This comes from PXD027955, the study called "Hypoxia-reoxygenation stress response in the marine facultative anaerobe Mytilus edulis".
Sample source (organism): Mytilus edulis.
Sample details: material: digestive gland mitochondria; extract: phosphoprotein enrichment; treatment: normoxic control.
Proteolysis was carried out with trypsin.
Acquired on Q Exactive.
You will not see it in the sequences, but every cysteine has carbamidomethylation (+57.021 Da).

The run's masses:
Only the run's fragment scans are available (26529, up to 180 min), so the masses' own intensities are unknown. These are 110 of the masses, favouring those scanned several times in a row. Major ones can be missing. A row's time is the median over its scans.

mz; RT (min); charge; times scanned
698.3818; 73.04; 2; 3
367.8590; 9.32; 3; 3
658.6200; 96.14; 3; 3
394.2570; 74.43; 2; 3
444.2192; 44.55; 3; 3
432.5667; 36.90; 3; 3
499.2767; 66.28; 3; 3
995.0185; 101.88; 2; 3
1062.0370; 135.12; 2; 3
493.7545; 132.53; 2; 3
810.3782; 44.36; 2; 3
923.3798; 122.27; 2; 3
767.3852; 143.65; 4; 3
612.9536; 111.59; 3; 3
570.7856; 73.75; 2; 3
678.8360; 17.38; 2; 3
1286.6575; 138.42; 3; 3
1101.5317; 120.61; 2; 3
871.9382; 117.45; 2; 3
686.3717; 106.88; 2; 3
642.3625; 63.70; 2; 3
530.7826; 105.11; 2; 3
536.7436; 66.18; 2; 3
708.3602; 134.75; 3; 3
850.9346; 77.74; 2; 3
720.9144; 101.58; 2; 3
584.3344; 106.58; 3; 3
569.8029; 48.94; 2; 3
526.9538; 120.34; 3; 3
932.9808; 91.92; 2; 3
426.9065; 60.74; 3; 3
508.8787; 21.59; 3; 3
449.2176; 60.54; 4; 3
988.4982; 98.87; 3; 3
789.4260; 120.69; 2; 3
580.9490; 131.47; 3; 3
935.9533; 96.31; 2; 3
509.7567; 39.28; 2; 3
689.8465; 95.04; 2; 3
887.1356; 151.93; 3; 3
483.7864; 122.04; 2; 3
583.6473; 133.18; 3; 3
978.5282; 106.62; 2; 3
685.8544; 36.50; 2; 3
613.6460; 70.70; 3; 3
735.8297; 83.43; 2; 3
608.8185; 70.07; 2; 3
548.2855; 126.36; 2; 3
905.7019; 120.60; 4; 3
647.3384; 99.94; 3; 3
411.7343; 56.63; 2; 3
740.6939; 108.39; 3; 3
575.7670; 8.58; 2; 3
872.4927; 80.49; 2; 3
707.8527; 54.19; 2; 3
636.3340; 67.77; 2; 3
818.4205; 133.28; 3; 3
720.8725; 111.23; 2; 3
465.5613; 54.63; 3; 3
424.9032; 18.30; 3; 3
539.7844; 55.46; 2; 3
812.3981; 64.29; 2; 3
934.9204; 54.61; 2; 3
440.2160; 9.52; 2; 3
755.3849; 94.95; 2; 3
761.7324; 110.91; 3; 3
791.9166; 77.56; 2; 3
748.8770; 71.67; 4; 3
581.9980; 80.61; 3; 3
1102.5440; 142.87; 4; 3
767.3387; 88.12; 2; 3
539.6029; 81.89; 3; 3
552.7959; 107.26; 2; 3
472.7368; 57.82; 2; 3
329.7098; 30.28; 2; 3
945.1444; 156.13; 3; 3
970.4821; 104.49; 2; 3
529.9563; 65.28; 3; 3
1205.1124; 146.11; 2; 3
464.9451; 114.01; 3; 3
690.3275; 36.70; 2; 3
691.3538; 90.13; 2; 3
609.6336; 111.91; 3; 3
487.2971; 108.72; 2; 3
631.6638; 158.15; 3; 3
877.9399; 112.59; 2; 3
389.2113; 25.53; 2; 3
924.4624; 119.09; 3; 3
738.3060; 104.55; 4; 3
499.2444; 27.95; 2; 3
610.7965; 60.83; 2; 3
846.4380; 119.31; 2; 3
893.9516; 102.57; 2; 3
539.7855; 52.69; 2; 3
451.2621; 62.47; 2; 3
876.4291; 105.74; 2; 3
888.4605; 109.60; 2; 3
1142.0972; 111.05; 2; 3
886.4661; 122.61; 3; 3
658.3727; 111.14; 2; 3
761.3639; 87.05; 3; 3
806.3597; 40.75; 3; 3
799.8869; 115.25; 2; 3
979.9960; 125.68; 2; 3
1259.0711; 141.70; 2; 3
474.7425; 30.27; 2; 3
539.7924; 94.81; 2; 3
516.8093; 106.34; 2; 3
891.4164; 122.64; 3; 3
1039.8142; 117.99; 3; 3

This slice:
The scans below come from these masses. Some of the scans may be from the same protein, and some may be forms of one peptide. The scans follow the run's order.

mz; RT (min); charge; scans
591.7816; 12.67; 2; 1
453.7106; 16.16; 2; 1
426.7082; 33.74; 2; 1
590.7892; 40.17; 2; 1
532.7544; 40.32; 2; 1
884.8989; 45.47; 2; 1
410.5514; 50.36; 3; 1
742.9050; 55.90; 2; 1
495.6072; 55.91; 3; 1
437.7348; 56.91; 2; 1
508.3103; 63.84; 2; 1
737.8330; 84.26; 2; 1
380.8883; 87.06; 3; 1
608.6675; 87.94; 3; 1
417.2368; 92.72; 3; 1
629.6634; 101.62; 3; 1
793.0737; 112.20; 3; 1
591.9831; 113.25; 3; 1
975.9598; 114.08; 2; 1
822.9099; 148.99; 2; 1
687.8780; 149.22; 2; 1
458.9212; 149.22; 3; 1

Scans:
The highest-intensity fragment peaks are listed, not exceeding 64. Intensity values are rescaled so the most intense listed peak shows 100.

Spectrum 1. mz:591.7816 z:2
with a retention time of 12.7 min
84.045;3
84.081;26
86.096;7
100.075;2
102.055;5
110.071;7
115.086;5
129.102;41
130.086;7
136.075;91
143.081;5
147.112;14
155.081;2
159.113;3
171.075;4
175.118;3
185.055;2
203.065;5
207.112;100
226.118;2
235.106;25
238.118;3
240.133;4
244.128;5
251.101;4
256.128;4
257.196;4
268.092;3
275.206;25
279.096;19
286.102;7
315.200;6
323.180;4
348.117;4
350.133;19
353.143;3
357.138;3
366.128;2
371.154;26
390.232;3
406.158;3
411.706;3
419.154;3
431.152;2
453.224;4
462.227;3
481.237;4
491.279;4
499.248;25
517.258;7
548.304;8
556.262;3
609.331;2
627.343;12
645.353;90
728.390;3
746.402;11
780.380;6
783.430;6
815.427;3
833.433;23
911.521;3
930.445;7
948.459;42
Candidates, best first:
- AYDSTPGTDKK [fairly high, 90%]
What each peak is:
84.045;3 ?
84.081;26 imm K-NH3
86.096;7 ?
100.075;2 ?
102.055;5 ?
110.071;7 ?
115.086;5 ?
129.102;41 y1-H2O
130.086;7 y1-NH3
136.075;91 imm Y
143.081;5 ?
147.112;14 y1
155.081;2 internal PG
159.113;3 ?
171.075;4 ?
175.118;3 ?
185.055;2 internal DS-H2O
203.065;5 internal DS
207.112;100 a2
226.118;2 ?
235.106;25 b2
238.118;3 internal TPG-H2O
240.133;4 ?
244.128;5 internal DK
251.101;4 internal YD-CO
256.128;4 internal TPG
257.196;4 y2-H2O
268.092;3 ?
275.206;25 y2
279.096;19 internal YD
286.102;7 ?
315.200;6 ?
323.180;4 y6 2+
348.117;4 internal YDS-H2O
350.133;19 b3
353.143;3 ?
357.138;3 ?
366.128;2 internal YDS
371.154;26 internal PGTD
390.232;3 y3
406.158;3 ?
411.706;3 ?
419.154;3 b4-H2O
431.152;2 ?
453.224;4 ?
462.227;3 ?
481.237;4 ?
491.279;4 y4
499.248;25 internal PGTDK
517.258;7 ?
548.304;8 y5
556.262;3 y10 2+
609.331;2 ?
627.343;12 y6-H2O
645.353;90 y6
728.390;3 y7-H2O
746.402;11 y7
780.380;6 ?
783.430;6 ?
815.427;3 y8-H2O
833.433;23 y8
911.521;3 ?
930.445;7 y9-H2O
948.459;42 y9

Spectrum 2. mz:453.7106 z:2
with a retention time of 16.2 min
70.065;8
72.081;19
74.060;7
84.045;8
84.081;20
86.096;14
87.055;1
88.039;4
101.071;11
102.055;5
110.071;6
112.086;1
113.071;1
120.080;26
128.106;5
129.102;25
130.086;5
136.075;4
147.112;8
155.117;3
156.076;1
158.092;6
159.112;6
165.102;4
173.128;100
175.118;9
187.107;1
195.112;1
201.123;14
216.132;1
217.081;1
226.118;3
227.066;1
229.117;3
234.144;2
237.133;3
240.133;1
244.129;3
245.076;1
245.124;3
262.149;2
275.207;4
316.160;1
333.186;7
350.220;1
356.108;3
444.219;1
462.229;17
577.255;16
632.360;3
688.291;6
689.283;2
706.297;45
Candidates, best first:
- TVEDEASR [high, 99%]
What each peak is:
70.065;8 ?
72.081;19 imm V
74.060;7 a1
84.045;8 imm E-H2O
84.081;20 ?
86.096;14 ?
87.055;1 ?
88.039;4 imm D
101.071;11 ?
102.055;5 imm E
110.071;6 ?
112.086;1 imm R-NH3
113.071;1 ?
120.080;26 ?
128.106;5 ?
129.102;25 ?
130.086;5 ?
136.075;4 ?
147.112;8 ?
155.117;3 ?
156.076;1 ?
158.092;6 y1-NH3
159.112;6 ?
165.102;4 ?
173.128;100 a2
175.118;9 y1
187.107;1 ?
195.112;1 ?
201.123;14 b2
216.132;1 ?
217.081;1 internal ED-CO
226.118;3 ?
227.066;1 internal ED-H2O
229.117;3 internal VE
234.144;2 ?
237.133;3 ?
240.133;1 ?
244.129;3 ?
245.076;1 internal ED
245.124;3 y2-NH3
262.149;2 y2
275.207;4 ?
316.160;1 y3-NH3
333.186;7 y3
350.220;1 ?
356.108;3 ?
444.219;1 y4-H2O
462.229;17 y4
577.255;16 y5
632.360;3 ?
688.291;6 y6-H2O
689.283;2 ?
706.297;45 y6

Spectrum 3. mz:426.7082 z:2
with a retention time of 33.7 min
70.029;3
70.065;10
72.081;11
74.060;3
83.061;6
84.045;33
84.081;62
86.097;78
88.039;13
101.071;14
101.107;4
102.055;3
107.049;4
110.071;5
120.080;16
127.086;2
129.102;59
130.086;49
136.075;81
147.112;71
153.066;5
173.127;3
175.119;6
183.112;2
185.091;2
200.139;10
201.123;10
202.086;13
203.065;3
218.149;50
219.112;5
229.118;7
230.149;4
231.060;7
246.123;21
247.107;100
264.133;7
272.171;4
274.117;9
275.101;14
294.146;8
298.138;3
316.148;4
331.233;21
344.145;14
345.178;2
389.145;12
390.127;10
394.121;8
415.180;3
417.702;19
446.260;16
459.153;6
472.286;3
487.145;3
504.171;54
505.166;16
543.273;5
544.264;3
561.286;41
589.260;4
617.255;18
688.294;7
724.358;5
Candidates, best first:
- QYDDLAK [high, 99%]
What each peak is:
70.029;3 ?
70.065;10 ?
72.081;11 ?
74.060;3 ?
83.061;6 ?
84.045;33 imm Q-NH3
84.081;62 imm K-NH3
86.097;78 imm L/I
88.039;13 imm D
101.071;14 a1
101.107;4 imm K
102.055;3 ?
107.049;4 ?
110.071;5 ?
120.080;16 ?
127.086;2 ?
129.102;59 y1-H2O
130.086;49 y1-NH3
136.075;81 imm Y
147.112;71 y1
153.066;5 ?
173.127;3 ?
175.119;6 ?
183.112;2 ?
185.091;2 ?
200.139;10 y2-H2O
201.123;10 y2-NH3
202.086;13 ?
203.065;3 internal DD-CO
218.149;50 y2
219.112;5 ?
229.118;7 internal DL
230.149;4 ?
231.060;7 internal DD
246.123;21 ?
247.107;100 ?
264.133;7 a2
272.171;4 ?
274.117;9 b2-H2O
275.101;14 b2-NH3
294.146;8 ?
298.138;3 ?
316.148;4 ?
331.233;21 y3
344.145;14 internal DDL
345.178;2 ?
389.145;12 b3-H2O
390.127;10 b3-NH3
394.121;8 internal YDD
415.180;3 internal DDLA
417.702;19 precursor-H2O 2+
446.260;16 y4
459.153;6 ?
472.286;3 ?
487.145;3 ?
504.171;54 b4-H2O
505.166;16 ?
543.273;5 y5-H2O
544.264;3 y5-NH3
561.286;41 y5
589.260;4 ?
617.255;18 b5-H2O
688.294;7 b6-H2O
724.358;5 ?

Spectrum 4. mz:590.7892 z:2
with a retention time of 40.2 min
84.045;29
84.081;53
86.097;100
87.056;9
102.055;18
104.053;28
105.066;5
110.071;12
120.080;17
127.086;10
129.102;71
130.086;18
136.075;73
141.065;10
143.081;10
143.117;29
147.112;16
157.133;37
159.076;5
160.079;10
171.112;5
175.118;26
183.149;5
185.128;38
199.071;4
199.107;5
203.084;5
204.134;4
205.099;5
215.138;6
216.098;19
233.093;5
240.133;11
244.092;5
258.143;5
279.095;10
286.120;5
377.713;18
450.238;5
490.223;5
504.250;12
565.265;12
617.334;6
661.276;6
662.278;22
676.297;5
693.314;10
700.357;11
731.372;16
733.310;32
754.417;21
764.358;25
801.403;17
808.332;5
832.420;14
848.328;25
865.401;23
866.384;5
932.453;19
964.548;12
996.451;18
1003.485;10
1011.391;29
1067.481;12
Candidates, best first:
- IAMTAQDM[+15.9949]VGK [high, 99%]
What each peak is:
84.045;29 imm Q-NH3
84.081;53 imm K-NH3
86.097;100 imm L/I
87.056;9 ?
102.055;18 ?
104.053;28 imm M
105.066;5 ?
110.071;12 ?
120.080;17 ?
127.086;10 ?
129.102;71 y1-H2O
130.086;18 y1-NH3
136.075;73 ?
141.065;10 ?
143.081;10 ?
143.117;29 ?
147.112;16 y1
157.133;37 a2
159.076;5 ?
160.079;10 ?
171.112;5 ?
175.118;26 ?
183.149;5 ?
185.128;38 b2
199.071;4 ?
199.107;5 ?
203.084;5 ?
204.134;4 y2
205.099;5 ?
215.138;6 ?
216.098;19 ?
233.093;5 ?
240.133;11 ?
244.092;5 ?
258.143;5 ?
279.095;10 ?
286.120;5 ?
377.713;18 ?
450.238;5 y4
490.223;5 ?
504.250;12 ?
565.265;12 y5
617.334;6 ?
661.276;6 ?
662.278;22 ?
676.297;5 y6-NH3
693.314;10 y6
700.357;11 y7-CH4SO
731.372;16 ?
733.310;32 ?
754.417;21 ?
764.358;25 y7
801.403;17 y8-CH4SO
808.332;5 ?
832.420;14 ?
848.328;25 ?
865.401;23 y8
866.384;5 ?
932.453;19 y9-CH4SO
964.548;12 ?
996.451;18 y9
1003.485;10 y10-CH4SO
1011.391;29 ?
1067.481;12 y10

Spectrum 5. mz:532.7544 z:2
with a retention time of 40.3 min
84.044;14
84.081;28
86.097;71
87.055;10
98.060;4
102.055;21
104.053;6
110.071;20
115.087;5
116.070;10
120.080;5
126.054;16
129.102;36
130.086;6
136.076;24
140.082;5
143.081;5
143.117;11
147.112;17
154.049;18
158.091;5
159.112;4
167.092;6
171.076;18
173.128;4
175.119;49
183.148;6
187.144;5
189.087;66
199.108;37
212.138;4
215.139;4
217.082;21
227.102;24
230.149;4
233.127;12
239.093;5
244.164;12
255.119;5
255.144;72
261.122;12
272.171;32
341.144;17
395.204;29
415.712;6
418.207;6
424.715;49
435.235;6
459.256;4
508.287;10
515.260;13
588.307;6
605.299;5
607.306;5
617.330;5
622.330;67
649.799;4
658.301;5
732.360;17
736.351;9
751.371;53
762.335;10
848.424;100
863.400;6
Candidates, best first:
- SEPENLGYR [high, 99%]
What each peak is:
84.044;14 imm E-H2O
84.081;28 ?
86.097;71 imm L/I
87.055;10 imm N
98.060;4 ?
102.055;21 imm E
104.053;6 ?
110.071;20 ?
115.087;5 ?
116.070;10 ?
120.080;5 ?
126.054;16 ?
129.102;36 ?
130.086;6 ?
136.076;24 imm Y
140.082;5 ?
143.081;5 ?
143.117;11 ?
147.112;17 ?
154.049;18 ?
158.091;5 y1-NH3
159.112;4 ?
167.092;6 ?
171.076;18 ?
173.128;4 ?
175.119;49 y1
183.148;6 ?
187.144;5 ?
189.087;66 a2
199.108;37 internal EP-CO
212.138;4 ?
215.139;4 ?
217.082;21 b2
227.102;24 internal EP
230.149;4 ?
233.127;12 ?
239.093;5 ?
244.164;12 ?
255.119;5 ?
255.144;72 ?
261.122;12 ?
272.171;32 ?
341.144;17 internal PEN
395.204;29 y3
415.712;6 y7-H2O 2+
418.207;6 ?
424.715;49 y7 2+
435.235;6 ?
459.256;4 ?
508.287;10 y4
515.260;13 ?
588.307;6 ?
605.299;5 y5-NH3
607.306;5 ?
617.330;5 ?
622.330;67 y5
649.799;4 ?
658.301;5 ?
732.360;17 ?
736.351;9 ?
751.371;53 y6
762.335;10 ?
848.424;100 y7
863.400;6 ?

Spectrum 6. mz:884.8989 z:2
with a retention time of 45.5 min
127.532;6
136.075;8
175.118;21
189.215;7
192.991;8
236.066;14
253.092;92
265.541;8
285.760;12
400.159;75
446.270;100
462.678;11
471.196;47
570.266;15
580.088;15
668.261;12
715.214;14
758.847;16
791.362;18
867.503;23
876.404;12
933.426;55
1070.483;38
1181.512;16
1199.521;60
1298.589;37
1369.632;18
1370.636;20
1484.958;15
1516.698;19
Candidates, best first:
- DHFAVEHGEGEDGTIR [high, 99%]
What each peak is:
127.532;6 ?
136.075;8 ?
175.118;21 y1
189.215;7 ?
192.991;8 ?
236.066;14 ?
253.092;92 b2
265.541;8 ?
285.760;12 ?
400.159;75 b3
446.270;100 y4
462.678;11 ?
471.196;47 b4
570.266;15 b5
580.088;15 ?
668.261;12 ?
715.214;14 ?
758.847;16 y14 2+
791.362;18 ?
867.503;23 ?
876.404;12 y8
933.426;55 y9
1070.483;38 y10
1181.512;16 y11-H2O
1199.521;60 y11
1298.589;37 y12
1369.632;18 y13
1370.636;20 y13 iso1
1484.958;15 ?
1516.698;19 y14

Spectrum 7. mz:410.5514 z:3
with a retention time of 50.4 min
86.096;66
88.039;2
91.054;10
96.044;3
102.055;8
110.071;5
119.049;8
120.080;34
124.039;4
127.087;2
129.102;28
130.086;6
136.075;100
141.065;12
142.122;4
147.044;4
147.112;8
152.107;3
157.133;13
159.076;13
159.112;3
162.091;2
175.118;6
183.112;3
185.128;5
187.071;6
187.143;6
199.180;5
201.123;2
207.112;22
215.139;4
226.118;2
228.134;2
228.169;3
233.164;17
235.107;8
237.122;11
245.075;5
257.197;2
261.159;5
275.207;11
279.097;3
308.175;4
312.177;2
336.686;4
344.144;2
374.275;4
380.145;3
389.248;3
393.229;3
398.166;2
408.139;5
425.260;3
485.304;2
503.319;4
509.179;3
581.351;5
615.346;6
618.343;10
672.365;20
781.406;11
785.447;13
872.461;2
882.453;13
Candidates, best first:
- YALTYDEVKK [high, 99%]
What each peak is:
86.096;66 imm L/I
88.039;2 imm D
91.054;10 ?
96.044;3 ?
102.055;8 imm E
110.071;5 ?
119.049;8 ?
120.080;34 ?
124.039;4 ?
127.087;2 ?
129.102;28 y1-H2O
130.086;6 y1-NH3
136.075;100 imm Y
141.065;12 ?
142.122;4 ?
147.044;4 ?
147.112;8 y1
152.107;3 ?
157.133;13 internal AL-CO
159.076;13 ?
159.112;3 ?
162.091;2 ?
175.118;6 ?
183.112;3 ?
185.128;5 internal AL
187.071;6 ?
187.143;6 internal LT-CO
199.180;5 ?
201.123;2 ?
207.112;22 a2
215.139;4 internal LT
226.118;2 ?
228.134;2 ?
228.169;3 internal VK
233.164;17 ?
235.107;8 b2
237.122;11 ?
245.075;5 internal DE
257.197;2 y2-H2O
261.159;5 ?
275.207;11 y2
279.097;3 internal YD
308.175;4 ?
312.177;2 ?
336.686;4 ?
344.144;2 internal DEV
374.275;4 y3
380.145;3 internal TYD
389.248;3 ?
393.229;3 ?
398.166;2 ?
408.139;5 internal YDE
425.260;3 ?
485.304;2 y4-H2O
503.319;4 y4
509.179;3 ?
581.351;5 ?
615.346;6 ?
618.343;10 y5
672.365;20 ?
781.406;11 y6
785.447;13 ?
872.461;2 ?
882.453;13 y7

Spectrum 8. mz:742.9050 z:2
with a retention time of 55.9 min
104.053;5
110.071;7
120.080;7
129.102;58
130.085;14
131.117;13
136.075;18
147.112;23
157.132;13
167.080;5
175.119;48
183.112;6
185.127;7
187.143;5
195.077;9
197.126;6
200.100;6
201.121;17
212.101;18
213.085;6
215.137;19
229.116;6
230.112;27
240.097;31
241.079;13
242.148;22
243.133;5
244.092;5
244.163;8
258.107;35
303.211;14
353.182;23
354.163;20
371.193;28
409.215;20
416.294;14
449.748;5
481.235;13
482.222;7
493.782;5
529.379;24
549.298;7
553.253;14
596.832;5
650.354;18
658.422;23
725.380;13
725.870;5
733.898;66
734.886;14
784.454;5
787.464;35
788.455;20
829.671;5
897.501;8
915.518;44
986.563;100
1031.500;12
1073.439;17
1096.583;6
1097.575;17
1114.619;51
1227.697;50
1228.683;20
Candidates, best first:
- QELQAQEEILKR [high, 99%]
What each peak is:
104.053;5 ?
110.071;7 ?
120.080;7 ?
129.102;58 ?
130.085;14 ?
131.117;13 ?
136.075;18 ?
147.112;23 ?
157.132;13 ?
167.080;5 ?
175.119;48 y1
183.112;6 ?
185.127;7 ?
187.143;5 ?
195.077;9 ?
197.126;6 ?
200.100;6 internal QA
201.121;17 ?
212.101;18 ?
213.085;6 ?
215.137;19 internal EL-CO
229.116;6 ?
230.112;27 a2
240.097;31 b2-H2O
241.079;13 b2-NH3
242.148;22 internal LQ
243.133;5 internal EL
244.092;5 ?
244.163;8 ?
258.107;35 b2
303.211;14 y2
353.182;23 b3-H2O
354.163;20 b3-NH3
371.193;28 b3
409.215;20 ?
416.294;14 y3
449.748;5 y7-NH3 2+
481.235;13 b4-H2O
482.222;7 b4-NH3
493.782;5 y8 2+
529.379;24 y4
549.298;7 y9-NH3 2+
553.253;14 b5-NH3
596.832;5 ?
650.354;18 ?
658.422;23 y5
725.380;13 ?
725.870;5 ?
733.898;66 precursor-H2O 2+
734.886;14 ?
784.454;5 ?
787.464;35 y6
788.455;20 ?
829.671;5 ?
897.501;8 y7-H2O
915.518;44 y7
986.563;100 y8
1031.500;12 ?
1073.439;17 ?
1096.583;6 ?
1097.575;17 y9-NH3
1114.619;51 y9
1227.697;50 y10
1228.683;20 ?

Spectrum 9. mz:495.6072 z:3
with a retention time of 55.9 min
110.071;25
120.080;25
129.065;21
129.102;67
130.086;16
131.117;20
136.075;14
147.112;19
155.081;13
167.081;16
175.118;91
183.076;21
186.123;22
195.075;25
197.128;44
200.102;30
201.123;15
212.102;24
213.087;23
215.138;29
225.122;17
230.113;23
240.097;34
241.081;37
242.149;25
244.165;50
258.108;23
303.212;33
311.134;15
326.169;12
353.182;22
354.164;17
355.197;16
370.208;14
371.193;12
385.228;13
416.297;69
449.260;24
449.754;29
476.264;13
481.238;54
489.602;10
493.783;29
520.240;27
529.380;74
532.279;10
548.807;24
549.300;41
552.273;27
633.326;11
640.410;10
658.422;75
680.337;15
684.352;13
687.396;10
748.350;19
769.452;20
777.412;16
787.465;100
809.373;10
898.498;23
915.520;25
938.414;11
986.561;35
Same neutral mass as scan 8, at another charge and at about the same time. The peaks in common include scan 8's y2, y3, y4, y5, y6, y7, y8 and y8 2+.
Candidates, best first:
- QELQAQEEILKR [high, 99%]
What each peak is:
110.071;25 ?
120.080;25 ?
129.065;21 ?
129.102;67 ?
130.086;16 ?
131.117;20 ?
136.075;14 ?
147.112;19 ?
155.081;13 ?
167.081;16 ?
175.118;91 y1
183.076;21 ?
186.123;22 ?
195.075;25 ?
197.128;44 ?
200.102;30 internal QA
201.123;15 ?
212.102;24 ?
213.087;23 ?
215.138;29 ?
225.122;17 ?
230.113;23 a2
240.097;34 b2-H2O
241.081;37 b2-NH3
242.149;25 internal LQ
244.165;50 ?
258.108;23 b2
303.212;33 y2
311.134;15 ?
326.169;12 ?
353.182;22 b3-H2O
354.164;17 b3-NH3
355.197;16 ?
370.208;14 ?
371.193;12 b3
385.228;13 y6-H2O 2+
416.297;69 y3
449.260;24 y7-H2O 2+
449.754;29 y7-NH3 2+
476.264;13 ?
481.238;54 b4-H2O
489.602;10 precursor-H2O 3+
493.783;29 y8 2+
520.240;27 ?
529.380;74 y4
532.279;10 ?
548.807;24 y9-H2O 2+
549.300;41 y9-NH3 2+
552.273;27 b5-H2O
633.326;11 ?
640.410;10 y5-H2O
658.422;75 y5
680.337;15 b6-H2O
684.352;13 ?
687.396;10 ?
748.350;19 ?
769.452;20 y6-H2O
777.412;16 ?
787.465;100 y6
809.373;10 b7-H2O
898.498;23 y7-NH3
915.520;25 y7
938.414;11 b8-H2O
986.561;35 y8

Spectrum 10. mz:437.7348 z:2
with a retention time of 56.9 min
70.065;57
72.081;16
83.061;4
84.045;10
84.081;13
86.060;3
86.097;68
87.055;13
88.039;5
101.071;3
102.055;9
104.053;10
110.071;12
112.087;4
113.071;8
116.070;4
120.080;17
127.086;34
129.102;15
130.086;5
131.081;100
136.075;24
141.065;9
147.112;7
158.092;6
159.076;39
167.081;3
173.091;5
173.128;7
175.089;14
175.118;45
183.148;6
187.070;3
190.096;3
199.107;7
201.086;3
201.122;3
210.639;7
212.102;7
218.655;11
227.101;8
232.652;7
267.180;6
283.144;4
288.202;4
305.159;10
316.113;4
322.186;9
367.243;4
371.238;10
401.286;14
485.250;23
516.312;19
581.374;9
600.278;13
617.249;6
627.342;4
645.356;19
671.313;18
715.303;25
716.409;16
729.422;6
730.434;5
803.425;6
Candidates, best first:
- ASAEDLIR [high, 99%]
What each peak is:
70.065;57 ?
72.081;16 ?
83.061;4 ?
84.045;10 imm E-H2O
84.081;13 ?
86.060;3 ?
86.097;68 imm L/I
87.055;13 ?
88.039;5 imm D
101.071;3 ?
102.055;9 imm E
104.053;10 ?
110.071;12 ?
112.087;4 imm R-NH3
113.071;8 ?
116.070;4 ?
120.080;17 ?
127.086;34 ?
129.102;15 ?
130.086;5 ?
131.081;100 a2
136.075;24 ?
141.065;9 b2-H2O
147.112;7 ?
158.092;6 y1-NH3
159.076;39 b2
167.081;3 ?
173.091;5 ?
173.128;7 ?
175.089;14 ?
175.118;45 y1
183.148;6 ?
187.070;3 ?
190.096;3 ?
199.107;7 ?
201.086;3 ?
201.122;3 ?
210.639;7 ?
212.102;7 b3-H2O
218.655;11 ?
227.101;8 ?
232.652;7 ?
267.180;6 ?
283.144;4 ?
288.202;4 y2
305.159;10 ?
316.113;4 internal AED
322.186;9 ?
367.243;4 ?
371.238;10 ?
401.286;14 y3
485.250;23 ?
516.312;19 y4
581.374;9 ?
600.278;13 ?
617.249;6 ?
627.342;4 y5-H2O
645.356;19 y5
671.313;18 ?
715.303;25 ?
716.409;16 ?
729.422;6 ?
730.434;5 ?
803.425;6 y7

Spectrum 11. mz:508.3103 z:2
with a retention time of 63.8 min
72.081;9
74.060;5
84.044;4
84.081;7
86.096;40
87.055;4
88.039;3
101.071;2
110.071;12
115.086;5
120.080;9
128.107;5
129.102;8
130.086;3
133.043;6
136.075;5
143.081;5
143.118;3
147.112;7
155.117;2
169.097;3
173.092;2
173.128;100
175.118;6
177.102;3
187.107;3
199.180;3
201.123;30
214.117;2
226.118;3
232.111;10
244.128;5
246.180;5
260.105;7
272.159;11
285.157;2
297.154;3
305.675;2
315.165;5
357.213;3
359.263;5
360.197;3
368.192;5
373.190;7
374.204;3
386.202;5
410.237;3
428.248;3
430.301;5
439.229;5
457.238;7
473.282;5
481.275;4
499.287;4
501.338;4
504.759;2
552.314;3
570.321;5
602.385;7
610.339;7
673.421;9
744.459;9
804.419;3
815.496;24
Candidates, best first:
- SIAAATAALVK [high, 99%]
What each peak is:
72.081;9 imm V
74.060;5 imm T
84.044;4 ?
84.081;7 imm K-NH3
86.096;40 imm L/I
87.055;4 ?
88.039;3 ?
101.071;2 ?
110.071;12 ?
115.086;5 internal AA-CO
120.080;9 ?
128.107;5 ?
129.102;8 y1-H2O
130.086;3 y1-NH3
133.043;6 ?
136.075;5 ?
143.081;5 internal AA
143.118;3 ?
147.112;7 y1
155.117;2 ?
169.097;3 ?
173.092;2 internal AT
173.128;100 a2
175.118;6 ?
177.102;3 ?
187.107;3 ?
199.180;3 ?
201.123;30 b2
214.117;2 internal AAA
226.118;3 internal AAT-H2O
232.111;10 ?
244.128;5 internal AAT
246.180;5 y2
260.105;7 ?
272.159;11 b3
285.157;2 ?
297.154;3 ?
305.675;2 ?
315.165;5 internal AAAT
357.213;3 internal TAAL
359.263;5 y3
360.197;3 ?
368.192;5 ?
373.190;7 ?
374.204;3 ?
386.202;5 ?
410.237;3 ?
428.248;3 ?
430.301;5 y4
439.229;5 ?
457.238;7 ?
473.282;5 ?
481.275;4 ?
499.287;4 ?
501.338;4 y5
504.759;2 ?
552.314;3 ?
570.321;5 ?
602.385;7 y6
610.339;7 ?
673.421;9 y7
744.459;9 y8
804.419;3 ?
815.496;24 y9

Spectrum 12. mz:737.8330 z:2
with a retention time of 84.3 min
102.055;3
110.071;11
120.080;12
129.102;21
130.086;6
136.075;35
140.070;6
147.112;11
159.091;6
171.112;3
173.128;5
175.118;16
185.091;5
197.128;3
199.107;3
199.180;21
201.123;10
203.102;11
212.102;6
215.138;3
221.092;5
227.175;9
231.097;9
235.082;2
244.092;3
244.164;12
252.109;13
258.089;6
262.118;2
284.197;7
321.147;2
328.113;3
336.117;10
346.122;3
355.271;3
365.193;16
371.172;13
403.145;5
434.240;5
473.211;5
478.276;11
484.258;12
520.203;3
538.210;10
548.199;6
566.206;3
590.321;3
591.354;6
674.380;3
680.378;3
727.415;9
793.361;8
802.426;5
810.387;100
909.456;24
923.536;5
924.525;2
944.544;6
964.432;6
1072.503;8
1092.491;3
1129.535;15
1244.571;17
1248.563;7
Candidates, best first:
- TEDGYVPNFNYR [high, 98%]
What each peak is:
102.055;3 imm E
110.071;11 ?
120.080;12 imm F
129.102;21 ?
130.086;6 ?
136.075;35 imm Y
140.070;6 ?
147.112;11 ?
159.091;6 ?
171.112;3 ?
173.128;5 ?
175.118;16 y1
185.091;5 ?
197.128;3 internal VP
199.107;3 ?
199.180;21 ?
201.123;10 ?
203.102;11 a2
212.102;6 internal PN
215.138;3 ?
221.092;5 internal GY
227.175;9 ?
231.097;9 b2
235.082;2 ?
244.092;3 ?
244.164;12 ?
252.109;13 ?
258.089;6 ?
262.118;2 internal NF
284.197;7 ?
321.147;2 ?
328.113;3 b3-H2O
336.117;10 internal DGY
346.122;3 b3
355.271;3 ?
365.193;16 ?
371.172;13 ?
403.145;5 b4
434.240;5 ?
473.211;5 internal PNFN
478.276;11 ?
484.258;12 ?
520.203;3 ?
538.210;10 a5
548.199;6 b5-H2O
566.206;3 b5
590.321;3 ?
591.354;6 ?
674.380;3 ?
680.378;3 ?
727.415;9 ?
793.361;8 y6-NH3
802.426;5 ?
810.387;100 y6
909.456;24 y7
923.536;5 ?
924.525;2 ?
944.544;6 ?
964.432;6 ?
1072.503;8 y8
1092.491;3 ?
1129.535;15 y9
1244.571;17 y10
1248.563;7 ?

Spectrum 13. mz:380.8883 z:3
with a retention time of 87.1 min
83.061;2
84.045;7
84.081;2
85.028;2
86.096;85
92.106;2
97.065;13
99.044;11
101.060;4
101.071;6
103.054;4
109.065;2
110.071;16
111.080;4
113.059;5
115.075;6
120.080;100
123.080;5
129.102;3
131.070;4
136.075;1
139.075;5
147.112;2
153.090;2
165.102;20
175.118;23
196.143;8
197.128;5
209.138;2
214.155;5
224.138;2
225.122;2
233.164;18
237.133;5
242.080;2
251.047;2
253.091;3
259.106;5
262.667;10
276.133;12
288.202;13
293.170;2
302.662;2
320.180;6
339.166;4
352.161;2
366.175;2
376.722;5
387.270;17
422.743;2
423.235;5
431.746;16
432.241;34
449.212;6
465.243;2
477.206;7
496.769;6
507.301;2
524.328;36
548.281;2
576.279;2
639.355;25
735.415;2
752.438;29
Candidates, best first:
- LFQLDHVLR [high, 99%]
What each peak is:
83.061;2 ?
84.045;7 imm Q-NH3
84.081;2 ?
85.028;2 ?
86.096;85 imm L/I
92.106;2 ?
97.065;13 ?
99.044;11 ?
101.060;4 ?
101.071;6 imm Q
103.054;4 ?
109.065;2 ?
110.071;16 imm H
111.080;4 ?
113.059;5 ?
115.075;6 ?
120.080;100 imm F
123.080;5 ?
129.102;3 ?
131.070;4 ?
136.075;1 ?
139.075;5 ?
147.112;2 ?
153.090;2 ?
165.102;20 ?
175.118;23 y1
196.143;8 ?
197.128;5 ?
209.138;2 internal HV-CO
214.155;5 ?
224.138;2 ?
225.122;2 ?
233.164;18 a2
237.133;5 internal HV
242.080;2 ?
251.047;2 ?
253.091;3 internal DH
259.106;5 ?
262.667;10 y4 2+
276.133;12 internal FQ
288.202;13 y2
293.170;2 ?
302.662;2 ?
320.180;6 y5 2+
339.166;4 ?
352.161;2 internal DHV
366.175;2 internal LDH
376.722;5 y6 2+
387.270;17 y3
422.743;2 ?
423.235;5 ?
431.746;16 y7-H2O 2+
432.241;34 y7-NH3 2+
449.212;6 ?
465.243;2 internal LDHV
477.206;7 ?
496.769;6 ?
507.301;2 y4-NH3
524.328;36 y4
548.281;2 ?
576.279;2 ?
639.355;25 y5
735.415;2 y6-NH3
752.438;29 y6

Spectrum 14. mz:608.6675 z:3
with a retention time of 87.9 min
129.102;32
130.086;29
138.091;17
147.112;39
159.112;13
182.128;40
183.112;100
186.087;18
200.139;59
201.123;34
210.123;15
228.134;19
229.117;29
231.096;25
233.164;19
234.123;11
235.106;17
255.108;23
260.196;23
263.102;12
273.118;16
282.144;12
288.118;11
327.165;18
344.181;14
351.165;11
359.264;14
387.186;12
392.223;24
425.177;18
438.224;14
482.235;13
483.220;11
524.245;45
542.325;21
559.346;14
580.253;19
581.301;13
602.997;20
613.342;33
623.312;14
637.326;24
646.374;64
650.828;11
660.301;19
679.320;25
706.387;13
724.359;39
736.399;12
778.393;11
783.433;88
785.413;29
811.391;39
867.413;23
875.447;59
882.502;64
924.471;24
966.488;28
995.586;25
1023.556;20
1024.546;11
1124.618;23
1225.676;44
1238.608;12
Candidates, best first:
- QVANSVTEIVHSAEVIK [high, 99%]
What each peak is:
129.102;32 y1-H2O
130.086;29 y1-NH3
138.091;17 ?
147.112;39 y1
159.112;13 ?
182.128;40 ?
183.112;100 internal VT-H2O
186.087;18 internal AN
200.139;59 a2
201.123;34 internal VT
210.123;15 b2-H2O
228.134;19 b2
229.117;29 ?
231.096;25 internal TE
233.164;19 ?
234.123;11 ?
235.106;17 ?
255.108;23 internal ANS-H2O
260.196;23 y2
263.102;12 ?
273.118;16 internal ANS
282.144;12 b3-NH3
288.118;11 internal SAE
327.165;18 ?
344.181;14 internal TEI
351.165;11 ?
359.264;14 y3
387.186;12 internal SAEV
392.223;24 y7 2+
425.177;18 internal HSAE
438.224;14 ?
482.235;13 b5-H2O
483.220;11 b5-NH3
524.245;45 ?
542.325;21 ?
559.346;14 y5
580.253;19 ?
581.301;13 b6-H2O
602.997;20 ?
613.342;33 y11 2+
623.312;14 ?
637.326;24 ?
646.374;64 y6
650.828;11 ?
660.301;19 ?
679.320;25 ?
706.387;13 y13 2+
724.359;39 b14-H2O 2+
736.399;12 ?
778.393;11 ?
783.433;88 y7
785.413;29 ?
811.391;39 b8-H2O
867.413;23 ?
875.447;59 ?
882.502;64 y8
924.471;24 b9-H2O
966.488;28 ?
995.586;25 y9
1023.556;20 ?
1024.546;11 ?
1124.618;23 y10
1225.676;44 y11
1238.608;12 ?
Probably mixed in: DLLPVVSSDSGK/2 at m/z 608.82, with b2 = 229.117; y6 = 580.253; y7 = 679.320; y8 = 778.393; y9 = 875.447

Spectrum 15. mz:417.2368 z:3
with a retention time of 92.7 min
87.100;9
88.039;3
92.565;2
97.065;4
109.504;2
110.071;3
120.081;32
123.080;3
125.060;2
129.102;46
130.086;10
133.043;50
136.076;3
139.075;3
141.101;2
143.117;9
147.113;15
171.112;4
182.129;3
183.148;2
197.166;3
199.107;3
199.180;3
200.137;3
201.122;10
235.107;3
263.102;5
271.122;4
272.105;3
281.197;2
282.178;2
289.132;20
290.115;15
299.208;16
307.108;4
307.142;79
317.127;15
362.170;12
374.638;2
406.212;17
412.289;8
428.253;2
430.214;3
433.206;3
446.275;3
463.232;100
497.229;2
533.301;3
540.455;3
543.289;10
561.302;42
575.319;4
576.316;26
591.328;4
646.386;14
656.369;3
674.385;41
Candidates, best first:
- KAVFDLLGVCK [high, 99%]
What each peak is:
87.100;9 ?
88.039;3 imm D
92.565;2 ?
97.065;4 ?
109.504;2 ?
110.071;3 ?
120.081;32 imm F
123.080;3 ?
125.060;2 ?
129.102;46 y1-H2O
130.086;10 y1-NH3
133.043;50 imm C(cam)
136.076;3 ?
139.075;3 ?
141.101;2 b3-H2O 2+
143.117;9 internal AV-CO
147.113;15 y1
171.112;4 internal AV
182.129;3 b2-H2O
183.148;2 ?
197.166;3 ?
199.107;3 ?
199.180;3 ?
200.137;3 b2
201.122;10 ?
235.107;3 internal FD-CO
263.102;5 internal FD
271.122;4 ?
272.105;3 ?
281.197;2 b3-H2O
282.178;2 b3-NH3
289.132;20 y2-H2O
290.115;15 y2-NH3
299.208;16 b3
307.108;4 ?
307.142;79 y2
317.127;15 internal GVC
362.170;12 internal VFD
374.638;2 ?
406.212;17 y3
412.289;8 ?
428.253;2 ?
430.214;3 internal LGVC
433.206;3 internal AVFD
446.275;3 b4
463.232;100 y4
497.229;2 ?
533.301;3 ?
540.455;3 ?
543.289;10 b5-H2O
561.302;42 b5
575.319;4 ?
576.316;26 y5
591.328;4 ?
646.386;14 a6
656.369;3 b6-H2O
674.385;41 b6

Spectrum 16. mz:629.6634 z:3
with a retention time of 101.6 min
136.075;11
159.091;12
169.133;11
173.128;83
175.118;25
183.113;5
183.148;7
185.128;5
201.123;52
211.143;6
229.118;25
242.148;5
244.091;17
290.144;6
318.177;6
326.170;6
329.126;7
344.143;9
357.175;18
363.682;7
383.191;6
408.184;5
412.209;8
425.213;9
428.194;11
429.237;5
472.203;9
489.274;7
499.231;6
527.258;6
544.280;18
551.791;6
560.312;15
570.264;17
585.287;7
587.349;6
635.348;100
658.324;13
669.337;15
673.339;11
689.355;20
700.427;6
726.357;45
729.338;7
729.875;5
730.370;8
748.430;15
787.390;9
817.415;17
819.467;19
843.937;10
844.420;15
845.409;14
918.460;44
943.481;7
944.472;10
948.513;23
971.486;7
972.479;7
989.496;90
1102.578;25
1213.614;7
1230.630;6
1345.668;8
Candidates, best first:
- SLLDIDQIATQEAAKDR [high, 99%]
What each peak is:
136.075;11 ?
159.091;12 ?
169.133;11 ?
173.128;83 a2
175.118;25 y1
183.113;5 b2-H2O
183.148;7 ?
185.128;5 internal IA
201.123;52 b2
211.143;6 ?
229.118;25 internal LD
242.148;5 internal QI
244.091;17 internal DQ
290.144;6 y2
318.177;6 ?
326.170;6 ?
329.126;7 ?
344.143;9 internal DID
357.175;18 internal IDQ
363.682;7 ?
383.191;6 ?
408.184;5 ?
412.209;8 ?
425.213;9 ?
428.194;11 ?
429.237;5 b4
472.203;9 internal DIDQ
489.274;7 y4
499.231;6 ?
527.258;6 ?
544.280;18 ?
551.791;6 y10 2+
560.312;15 y5
570.264;17 ?
585.287;7 ?
587.349;6 ?
635.348;100 ?
658.324;13 ?
669.337;15 ?
673.339;11 y12 2+
689.355;20 y6
700.427;6 ?
726.357;45 ?
729.338;7 ?
729.875;5 y13 2+
730.370;8 y13 2+ iso1
748.430;15 ?
787.390;9 y14 2+
817.415;17 y7
819.467;19 ?
843.937;10 y15 2+
844.420;15 ?
845.409;14 ?
918.460;44 y8
943.481;7 ?
944.472;10 ?
948.513;23 ?
971.486;7 y9-H2O
972.479;7 y9-NH3
989.496;90 y9
1102.578;25 y10
1213.614;7 y11-NH3
1230.630;6 y11
1345.668;8 y12

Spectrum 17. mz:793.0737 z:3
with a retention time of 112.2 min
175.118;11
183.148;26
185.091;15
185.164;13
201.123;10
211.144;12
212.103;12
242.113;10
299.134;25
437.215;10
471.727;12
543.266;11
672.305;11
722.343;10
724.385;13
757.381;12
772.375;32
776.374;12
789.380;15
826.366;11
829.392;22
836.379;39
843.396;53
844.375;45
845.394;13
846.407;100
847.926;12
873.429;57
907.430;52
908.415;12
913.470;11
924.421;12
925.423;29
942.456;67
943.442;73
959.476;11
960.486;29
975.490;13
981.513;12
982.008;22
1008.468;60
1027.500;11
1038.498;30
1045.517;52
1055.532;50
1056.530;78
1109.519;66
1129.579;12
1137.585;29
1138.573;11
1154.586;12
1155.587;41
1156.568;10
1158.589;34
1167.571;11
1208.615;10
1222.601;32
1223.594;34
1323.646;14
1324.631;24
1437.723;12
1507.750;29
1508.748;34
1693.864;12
Candidates, best first:
- ASASVGPISVAIDASHQSFQ[+0.9840]LYK [very low, 20%]
- ASASVGPISVAIDASHQ[+0.9840]SFQLYK [very low, 20%]
- another sequence or form [low, 60%]
The doubt is over which residue is modified.
What each peak is for the first candidate:
175.118;11 ?
183.148;26 ?
185.091;15 ?
185.164;13 ?
201.123;10 ?
211.144;12 ?
212.103;12 b3-H2O
242.113;10 ?
299.134;25 b4-H2O
437.215;10 ?
471.727;12 ?
543.266;11 ?
672.305;11 ?
722.343;10 ?
724.385;13 ?
757.381;12 ?
772.375;32 ?
776.374;12 ?
789.380;15 ?
826.366;11 ?
829.392;22 ?
836.379;39 ?
843.396;53 ?
844.375;45 ?
845.394;13 ?
846.407;100 ?
847.926;12 y15 2+
873.429;57 ?
907.430;52 ?
908.415;12 ?
913.470;11 b19 2+
924.421;12 ?
925.423;29 ?
942.456;67 ?
943.442;73 ?
959.476;11 ?
960.486;29 ?
975.490;13 ?
981.513;12 y18 2+
982.008;22 y18 2+ iso1
1008.468;60 ?
1027.500;11 ?
1038.498;30 ?
1045.517;52 ?
1055.532;50 ?
1056.530;78 ?
1109.519;66 ?
1129.579;12 ?
1137.585;29 ?
1138.573;11 y9
1154.586;12 ?
1155.587;41 ?
1156.568;10 ?
1158.589;34 ?
1167.571;11 ?
1208.615;10 ?
1222.601;32 ?
1223.594;34 ?
1323.646;14 ?
1324.631;24 y11
1437.723;12 y12
1507.750;29 ?
1508.748;34 y13
1693.864;12 ?

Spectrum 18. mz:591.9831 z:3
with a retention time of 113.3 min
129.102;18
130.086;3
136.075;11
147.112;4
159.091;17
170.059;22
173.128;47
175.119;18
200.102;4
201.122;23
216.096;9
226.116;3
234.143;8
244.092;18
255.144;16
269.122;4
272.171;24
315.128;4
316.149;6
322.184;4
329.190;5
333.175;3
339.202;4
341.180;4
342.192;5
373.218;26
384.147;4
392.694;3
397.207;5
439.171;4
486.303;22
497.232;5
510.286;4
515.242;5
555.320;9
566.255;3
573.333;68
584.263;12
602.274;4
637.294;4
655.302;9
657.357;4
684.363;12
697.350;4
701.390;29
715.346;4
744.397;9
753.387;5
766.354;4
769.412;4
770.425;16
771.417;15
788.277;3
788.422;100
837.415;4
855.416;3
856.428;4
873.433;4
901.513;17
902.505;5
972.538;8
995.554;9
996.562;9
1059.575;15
Candidates, best first:
- SLDQASLSAISQSLTPR [high, 99%]
What each peak is:
129.102;18 ?
130.086;3 ?
136.075;11 ?
147.112;4 ?
159.091;17 ?
170.059;22 ?
173.128;47 a2
175.119;18 y1
200.102;4 internal QA
201.122;23 b2
216.096;9 internal SQ
226.116;3 ?
234.143;8 ?
244.092;18 internal DQ
255.144;16 y2-NH3
269.122;4 ?
272.171;24 y2
315.128;4 internal DQA
316.149;6 b3
322.184;4 ?
329.190;5 ?
333.175;3 ?
339.202;4 ?
341.180;4 ?
342.192;5 y6-H2O 2+
373.218;26 y3
384.147;4 ?
392.694;3 ?
397.207;5 ?
439.171;4 ?
486.303;22 y4
497.232;5 b5-H2O
510.286;4 ?
515.242;5 b5
555.320;9 y5-H2O
566.255;3 ?
573.333;68 y5
584.263;12 b6-H2O
602.274;4 b6
637.294;4 ?
655.302;9 ?
657.357;4 y13-NH3 2+
684.363;12 y6-NH3
697.350;4 b7-H2O
701.390;29 y6
715.346;4 ?
744.397;9 ?
753.387;5 ?
766.354;4 ?
769.412;4 ?
770.425;16 ?
771.417;15 ?
788.277;3 ?
788.422;100 y7
837.415;4 ?
855.416;3 b9-H2O
856.428;4 ?
873.433;4 b9
901.513;17 y8
902.505;5 ?
972.538;8 y9
995.554;9 ?
996.562;9 ?
1059.575;15 y10

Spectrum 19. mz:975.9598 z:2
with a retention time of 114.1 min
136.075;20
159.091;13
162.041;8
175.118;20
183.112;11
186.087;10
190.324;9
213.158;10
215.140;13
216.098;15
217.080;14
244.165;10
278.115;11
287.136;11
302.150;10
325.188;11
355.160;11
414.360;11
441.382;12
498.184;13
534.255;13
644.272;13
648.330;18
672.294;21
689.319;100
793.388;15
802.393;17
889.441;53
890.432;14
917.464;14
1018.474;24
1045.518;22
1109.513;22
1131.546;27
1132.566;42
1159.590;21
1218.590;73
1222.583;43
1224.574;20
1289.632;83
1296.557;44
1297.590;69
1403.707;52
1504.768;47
Candidates, best first:
- ANTCTIASLESLPWACR as its M+1 isotope [fairly high, 90%]
- AN[+0.9840]TCTIASLESLPWACR [very low, 10%]
Deamidation and a 13C precursor both add about 1 Da.
What each peak is for the first candidate:
136.075;20 ?
159.091;13 imm W
162.041;8 ?
175.118;20 y1
183.112;11 ?
186.087;10 b2
190.324;9 ?
213.158;10 ?
215.140;13 internal TI
216.098;15 internal NT
217.080;14 internal ES
244.165;10 ?
278.115;11 ?
287.136;11 b3
302.150;10 ?
325.188;11 ?
355.160;11 ?
414.360;11 ?
441.382;12 ?
498.184;13 ?
534.255;13 ?
644.272;13 b6-NH3
648.330;18 ?
672.294;21 y5-NH3
689.319;100 y5
793.388;15 ?
802.393;17 y6
889.441;53 y7
890.432;14 ?
917.464;14 ?
1018.474;24 y8
1045.518;22 ?
1109.513;22 ?
1131.546;27 y9
1132.566;42 ?
1159.590;21 ?
1218.590;73 y10
1222.583;43 ?
1224.574;20 ?
1289.632;83 y11
1296.557;44 ?
1297.590;69 ?
1403.707;52 ?
1504.768;47 ?

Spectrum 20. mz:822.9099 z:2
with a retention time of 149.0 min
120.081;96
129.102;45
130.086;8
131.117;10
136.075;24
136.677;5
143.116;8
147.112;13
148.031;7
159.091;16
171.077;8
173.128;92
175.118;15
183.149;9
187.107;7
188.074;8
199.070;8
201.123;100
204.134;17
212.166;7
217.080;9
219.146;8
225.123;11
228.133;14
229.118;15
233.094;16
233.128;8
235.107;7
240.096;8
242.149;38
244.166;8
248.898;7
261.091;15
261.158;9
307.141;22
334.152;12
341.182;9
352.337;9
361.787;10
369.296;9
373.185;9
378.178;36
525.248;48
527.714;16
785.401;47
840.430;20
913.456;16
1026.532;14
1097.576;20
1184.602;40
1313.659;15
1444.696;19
Candidates, best first:
- TVMESALQFLFACK [high, 99%]
What each peak is:
120.081;96 imm F
129.102;45 y1-H2O
130.086;8 y1-NH3
131.117;10 ?
136.075;24 ?
136.677;5 ?
143.116;8 ?
147.112;13 y1
148.031;7 ?
159.091;16 ?
171.077;8 ?
173.128;92 a2
175.118;15 ?
183.149;9 ?
187.107;7 ?
188.074;8 ?
199.070;8 internal ES-H2O
201.123;100 b2
204.134;17 ?
212.166;7 ?
217.080;9 internal ES
219.146;8 ?
225.123;11 ?
228.133;14 ?
229.118;15 ?
233.094;16 internal ME-CO
233.128;8 ?
235.107;7 ?
240.096;8 ?
242.149;38 internal LQ
244.166;8 ?
248.898;7 ?
261.091;15 internal ME
261.158;9 internal FL
307.141;22 y2
334.152;12 ?
341.182;9 ?
352.337;9 ?
361.787;10 ?
369.296;9 ?
373.185;9 ?
378.178;36 y3
525.248;48 y4
527.714;16 ?
785.401;47 y6
840.430;20 ?
913.456;16 y7
1026.532;14 y8
1097.576;20 y9
1184.602;40 y10
1313.659;15 y11
1444.696;19 y12

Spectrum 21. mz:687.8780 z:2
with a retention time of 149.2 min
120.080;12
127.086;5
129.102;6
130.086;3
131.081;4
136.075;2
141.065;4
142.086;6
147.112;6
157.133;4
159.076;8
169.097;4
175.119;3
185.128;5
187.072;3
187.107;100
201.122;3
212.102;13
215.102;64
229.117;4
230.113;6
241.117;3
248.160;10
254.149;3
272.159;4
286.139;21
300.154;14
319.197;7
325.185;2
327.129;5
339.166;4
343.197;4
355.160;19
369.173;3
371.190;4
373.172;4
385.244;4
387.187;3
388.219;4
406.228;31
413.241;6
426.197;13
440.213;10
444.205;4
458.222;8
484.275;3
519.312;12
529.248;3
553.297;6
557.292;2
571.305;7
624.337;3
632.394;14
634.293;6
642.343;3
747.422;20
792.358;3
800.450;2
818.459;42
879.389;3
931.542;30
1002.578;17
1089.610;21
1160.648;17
Candidates, best first:
- DVASALADLISATK [high, 99%]
What each peak is:
120.080;12 ?
127.086;5 ?
129.102;6 y1-H2O
130.086;3 y1-NH3
131.081;4 internal AS-CO
136.075;2 ?
141.065;4 internal AS-H2O
142.086;6 ?
147.112;6 y1
157.133;4 internal AL-CO
159.076;8 internal AS
169.097;4 ?
175.119;3 ?
185.128;5 internal AL
187.072;3 internal AD
187.107;100 a2
201.122;3 internal IS
212.102;13 internal ASA-H2O
215.102;64 b2
229.117;4 internal DL
230.113;6 internal ASA
241.117;3 ?
248.160;10 y2
254.149;3 internal SAL-H2O
272.159;4 internal SAL
286.139;21 b3
300.154;14 internal LAD
319.197;7 y3
325.185;2 ?
327.129;5 ?
339.166;4 ?
343.197;4 internal ASAL
355.160;19 b4-H2O
369.173;3 ?
371.190;4 internal ALAD
373.172;4 b4
385.244;4 internal LISA
387.187;3 ?
388.219;4 y4-H2O
406.228;31 y4
413.241;6 internal LADL
426.197;13 b5-H2O
440.213;10 ?
444.205;4 b5
458.222;8 ?
484.275;3 ?
519.312;12 y5
529.248;3 ?
553.297;6 ?
557.292;2 b6
571.305;7 ?
624.337;3 ?
632.394;14 y6
634.293;6 ?
642.343;3 ?
747.422;20 y7
792.358;3 ?
800.450;2 y8-H2O
818.459;42 y8
879.389;3 ?
931.542;30 y9
1002.578;17 y10
1089.610;21 y11
1160.648;17 y12

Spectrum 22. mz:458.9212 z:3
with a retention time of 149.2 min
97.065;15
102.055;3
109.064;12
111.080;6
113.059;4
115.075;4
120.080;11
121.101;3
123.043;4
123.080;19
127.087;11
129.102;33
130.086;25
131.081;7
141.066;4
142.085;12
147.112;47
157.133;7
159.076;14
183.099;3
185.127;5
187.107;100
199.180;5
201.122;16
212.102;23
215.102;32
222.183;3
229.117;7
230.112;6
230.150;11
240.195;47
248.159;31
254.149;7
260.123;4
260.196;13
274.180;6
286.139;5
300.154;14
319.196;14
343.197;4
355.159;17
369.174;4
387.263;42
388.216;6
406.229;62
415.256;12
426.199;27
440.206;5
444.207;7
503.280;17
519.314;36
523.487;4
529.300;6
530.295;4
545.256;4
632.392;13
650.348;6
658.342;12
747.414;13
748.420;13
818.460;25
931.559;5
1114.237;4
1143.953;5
Same neutral mass as scan 21, at another charge and at about the same time. Shared peaks include that scan's y1, y2, y3, y4, y5, y6, y7 and y8.
Candidates, best first:
- DVASALADLISATK [high, 99%]
What each peak is:
97.065;15 ?
102.055;3 ?
109.064;12 ?
111.080;6 ?
113.059;4 ?
115.075;4 ?
120.080;11 ?
121.101;3 ?
123.043;4 ?
123.080;19 ?
127.087;11 ?
129.102;33 y1-H2O
130.086;25 y1-NH3
131.081;7 internal AS-CO
141.066;4 internal AS-H2O
142.085;12 ?
147.112;47 y1
157.133;7 internal AL-CO
159.076;14 internal AS
183.099;3 ?
185.127;5 internal AL
187.107;100 a2
199.180;5 ?
201.122;16 internal IS
212.102;23 internal ASA-H2O
215.102;32 b2
222.183;3 ?
229.117;7 internal DL
230.112;6 internal ASA
230.150;11 y2-H2O
240.195;47 ?
248.159;31 y2
254.149;7 ?
260.123;4 internal SAT
260.196;13 ?
274.180;6 ?
286.139;5 b3
300.154;14 internal LAD
319.196;14 y3
343.197;4 internal ASAL
355.159;17 b4-H2O
369.174;4 ?
387.263;42 ?
388.216;6 y4-H2O
406.229;62 y4
415.256;12 ?
426.199;27 b5-H2O
440.206;5 ?
444.207;7 b5
503.280;17 ?
519.314;36 y5
523.487;4 ?
529.300;6 ?
530.295;4 ?
545.256;4 ?
632.392;13 y6
650.348;6 ?
658.342;12 ?
747.414;13 y7
748.420;13 ?
818.460;25 y8
931.559;5 ?
1114.237;4 ?
1143.953;5 ?

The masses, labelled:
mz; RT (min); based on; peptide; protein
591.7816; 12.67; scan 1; AYDSTPGTDKK; TLN (A0A8S3PVA1)
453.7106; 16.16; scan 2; TVEDEASR; TLN (A0A8S3PVA1)
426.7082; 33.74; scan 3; QYDDLAK; TMED10 (A0A8S3QAN6)
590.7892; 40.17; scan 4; IAMTAQDM[+15.9949]VGK; TLN (A0A8S3PVA1)
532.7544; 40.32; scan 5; SEPENLGYR; TLN (A0A8S3PVA1)
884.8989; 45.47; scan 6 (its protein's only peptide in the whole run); DHFAVEHGEGEDGTIR; B box-type domain-containing protein (A0A8S3UWK2) (rests on one peptide)
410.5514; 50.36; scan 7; YALTYDEVKK; 40S ribosomal protein S4 (A0A8S3QPG8)
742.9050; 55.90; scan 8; QELQAQEEILKR; TLN (A0A8S3PVA1)
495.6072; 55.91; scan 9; QELQAQEEILKR; TLN (A0A8S3PVA1)
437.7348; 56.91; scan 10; ASAEDLIR; TLN (A0A8S3PVA1)
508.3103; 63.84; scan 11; SIAAATAALVK; TLN (A0A8S3PVA1)
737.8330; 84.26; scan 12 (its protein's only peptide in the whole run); TEDGYVPNFNYR; Opine dehydrogenase,Octopine dehydrogenase,Tauropine dehydrogenase (A0A8S3VIG3) (rests on one peptide)
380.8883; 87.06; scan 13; LFQLDHVLR; PARP9 (A0A8S3PZ66)
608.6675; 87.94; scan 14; QVANSVTEIVHSAEVIK; TLN (A0A8S3PVA1)
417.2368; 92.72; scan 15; KAVFDLLGVCK; TLN (A0A8S3PVA1)
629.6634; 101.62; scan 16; SLLDIDQIATQEAAKDR; PARP9 (A0A8S3PZ66)
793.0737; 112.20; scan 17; ASASVGPISVAIDASHQSFQ[+0.9840]LYK (only a guess); CTSL (A0A8S3RUK0), if the peptide is right
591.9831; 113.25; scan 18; SLDQASLSAISQSLTPR; TLN (A0A8S3PVA1)
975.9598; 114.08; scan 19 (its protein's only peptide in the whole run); ANTCTIASLESLPWACR as its M+1 isotope; Opine dehydrogenase,Octopine dehydrogenase,Tauropine dehydrogenase (A0A8S3VIG3) (rests on one peptide)
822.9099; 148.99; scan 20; TVMESALQFLFACK; TLN (A0A8S3PVA1)
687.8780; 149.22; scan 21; DVASALADLISATK; TLN (A0A8S3PVA1)
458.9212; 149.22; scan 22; DVASALADLISATK; TLN (A0A8S3PVA1)

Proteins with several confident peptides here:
- Scans 1, 2, 4, 5, 8, 9, 10, 11, 14, 15, 18, 20, 21 and 22: 12 peptides of TLN (MEDL_3170, A0A8S3PVA1). These scans cover residues 59-75, 107-115, 152-165, 248-258, 470-483, 518-525, 543-561, 594-604, 675-691, 751-761 and 902-913 of its 944 residues.
- Scans 12 and 19: 2 peptides of Opine dehydrogenase,Octopine dehydrogenase,Tauropine dehydrogenase (MEDL_67413, A0A8S3VIG3). These scans cover residues 158-174 and 340-351 of its 576 residues.
- Scans 13 and 16: 2 peptides of PARP9 (MEDL_4745, A0A8S3PZ66). These scans cover residues 60-68 and 457-473 of its 806 residues.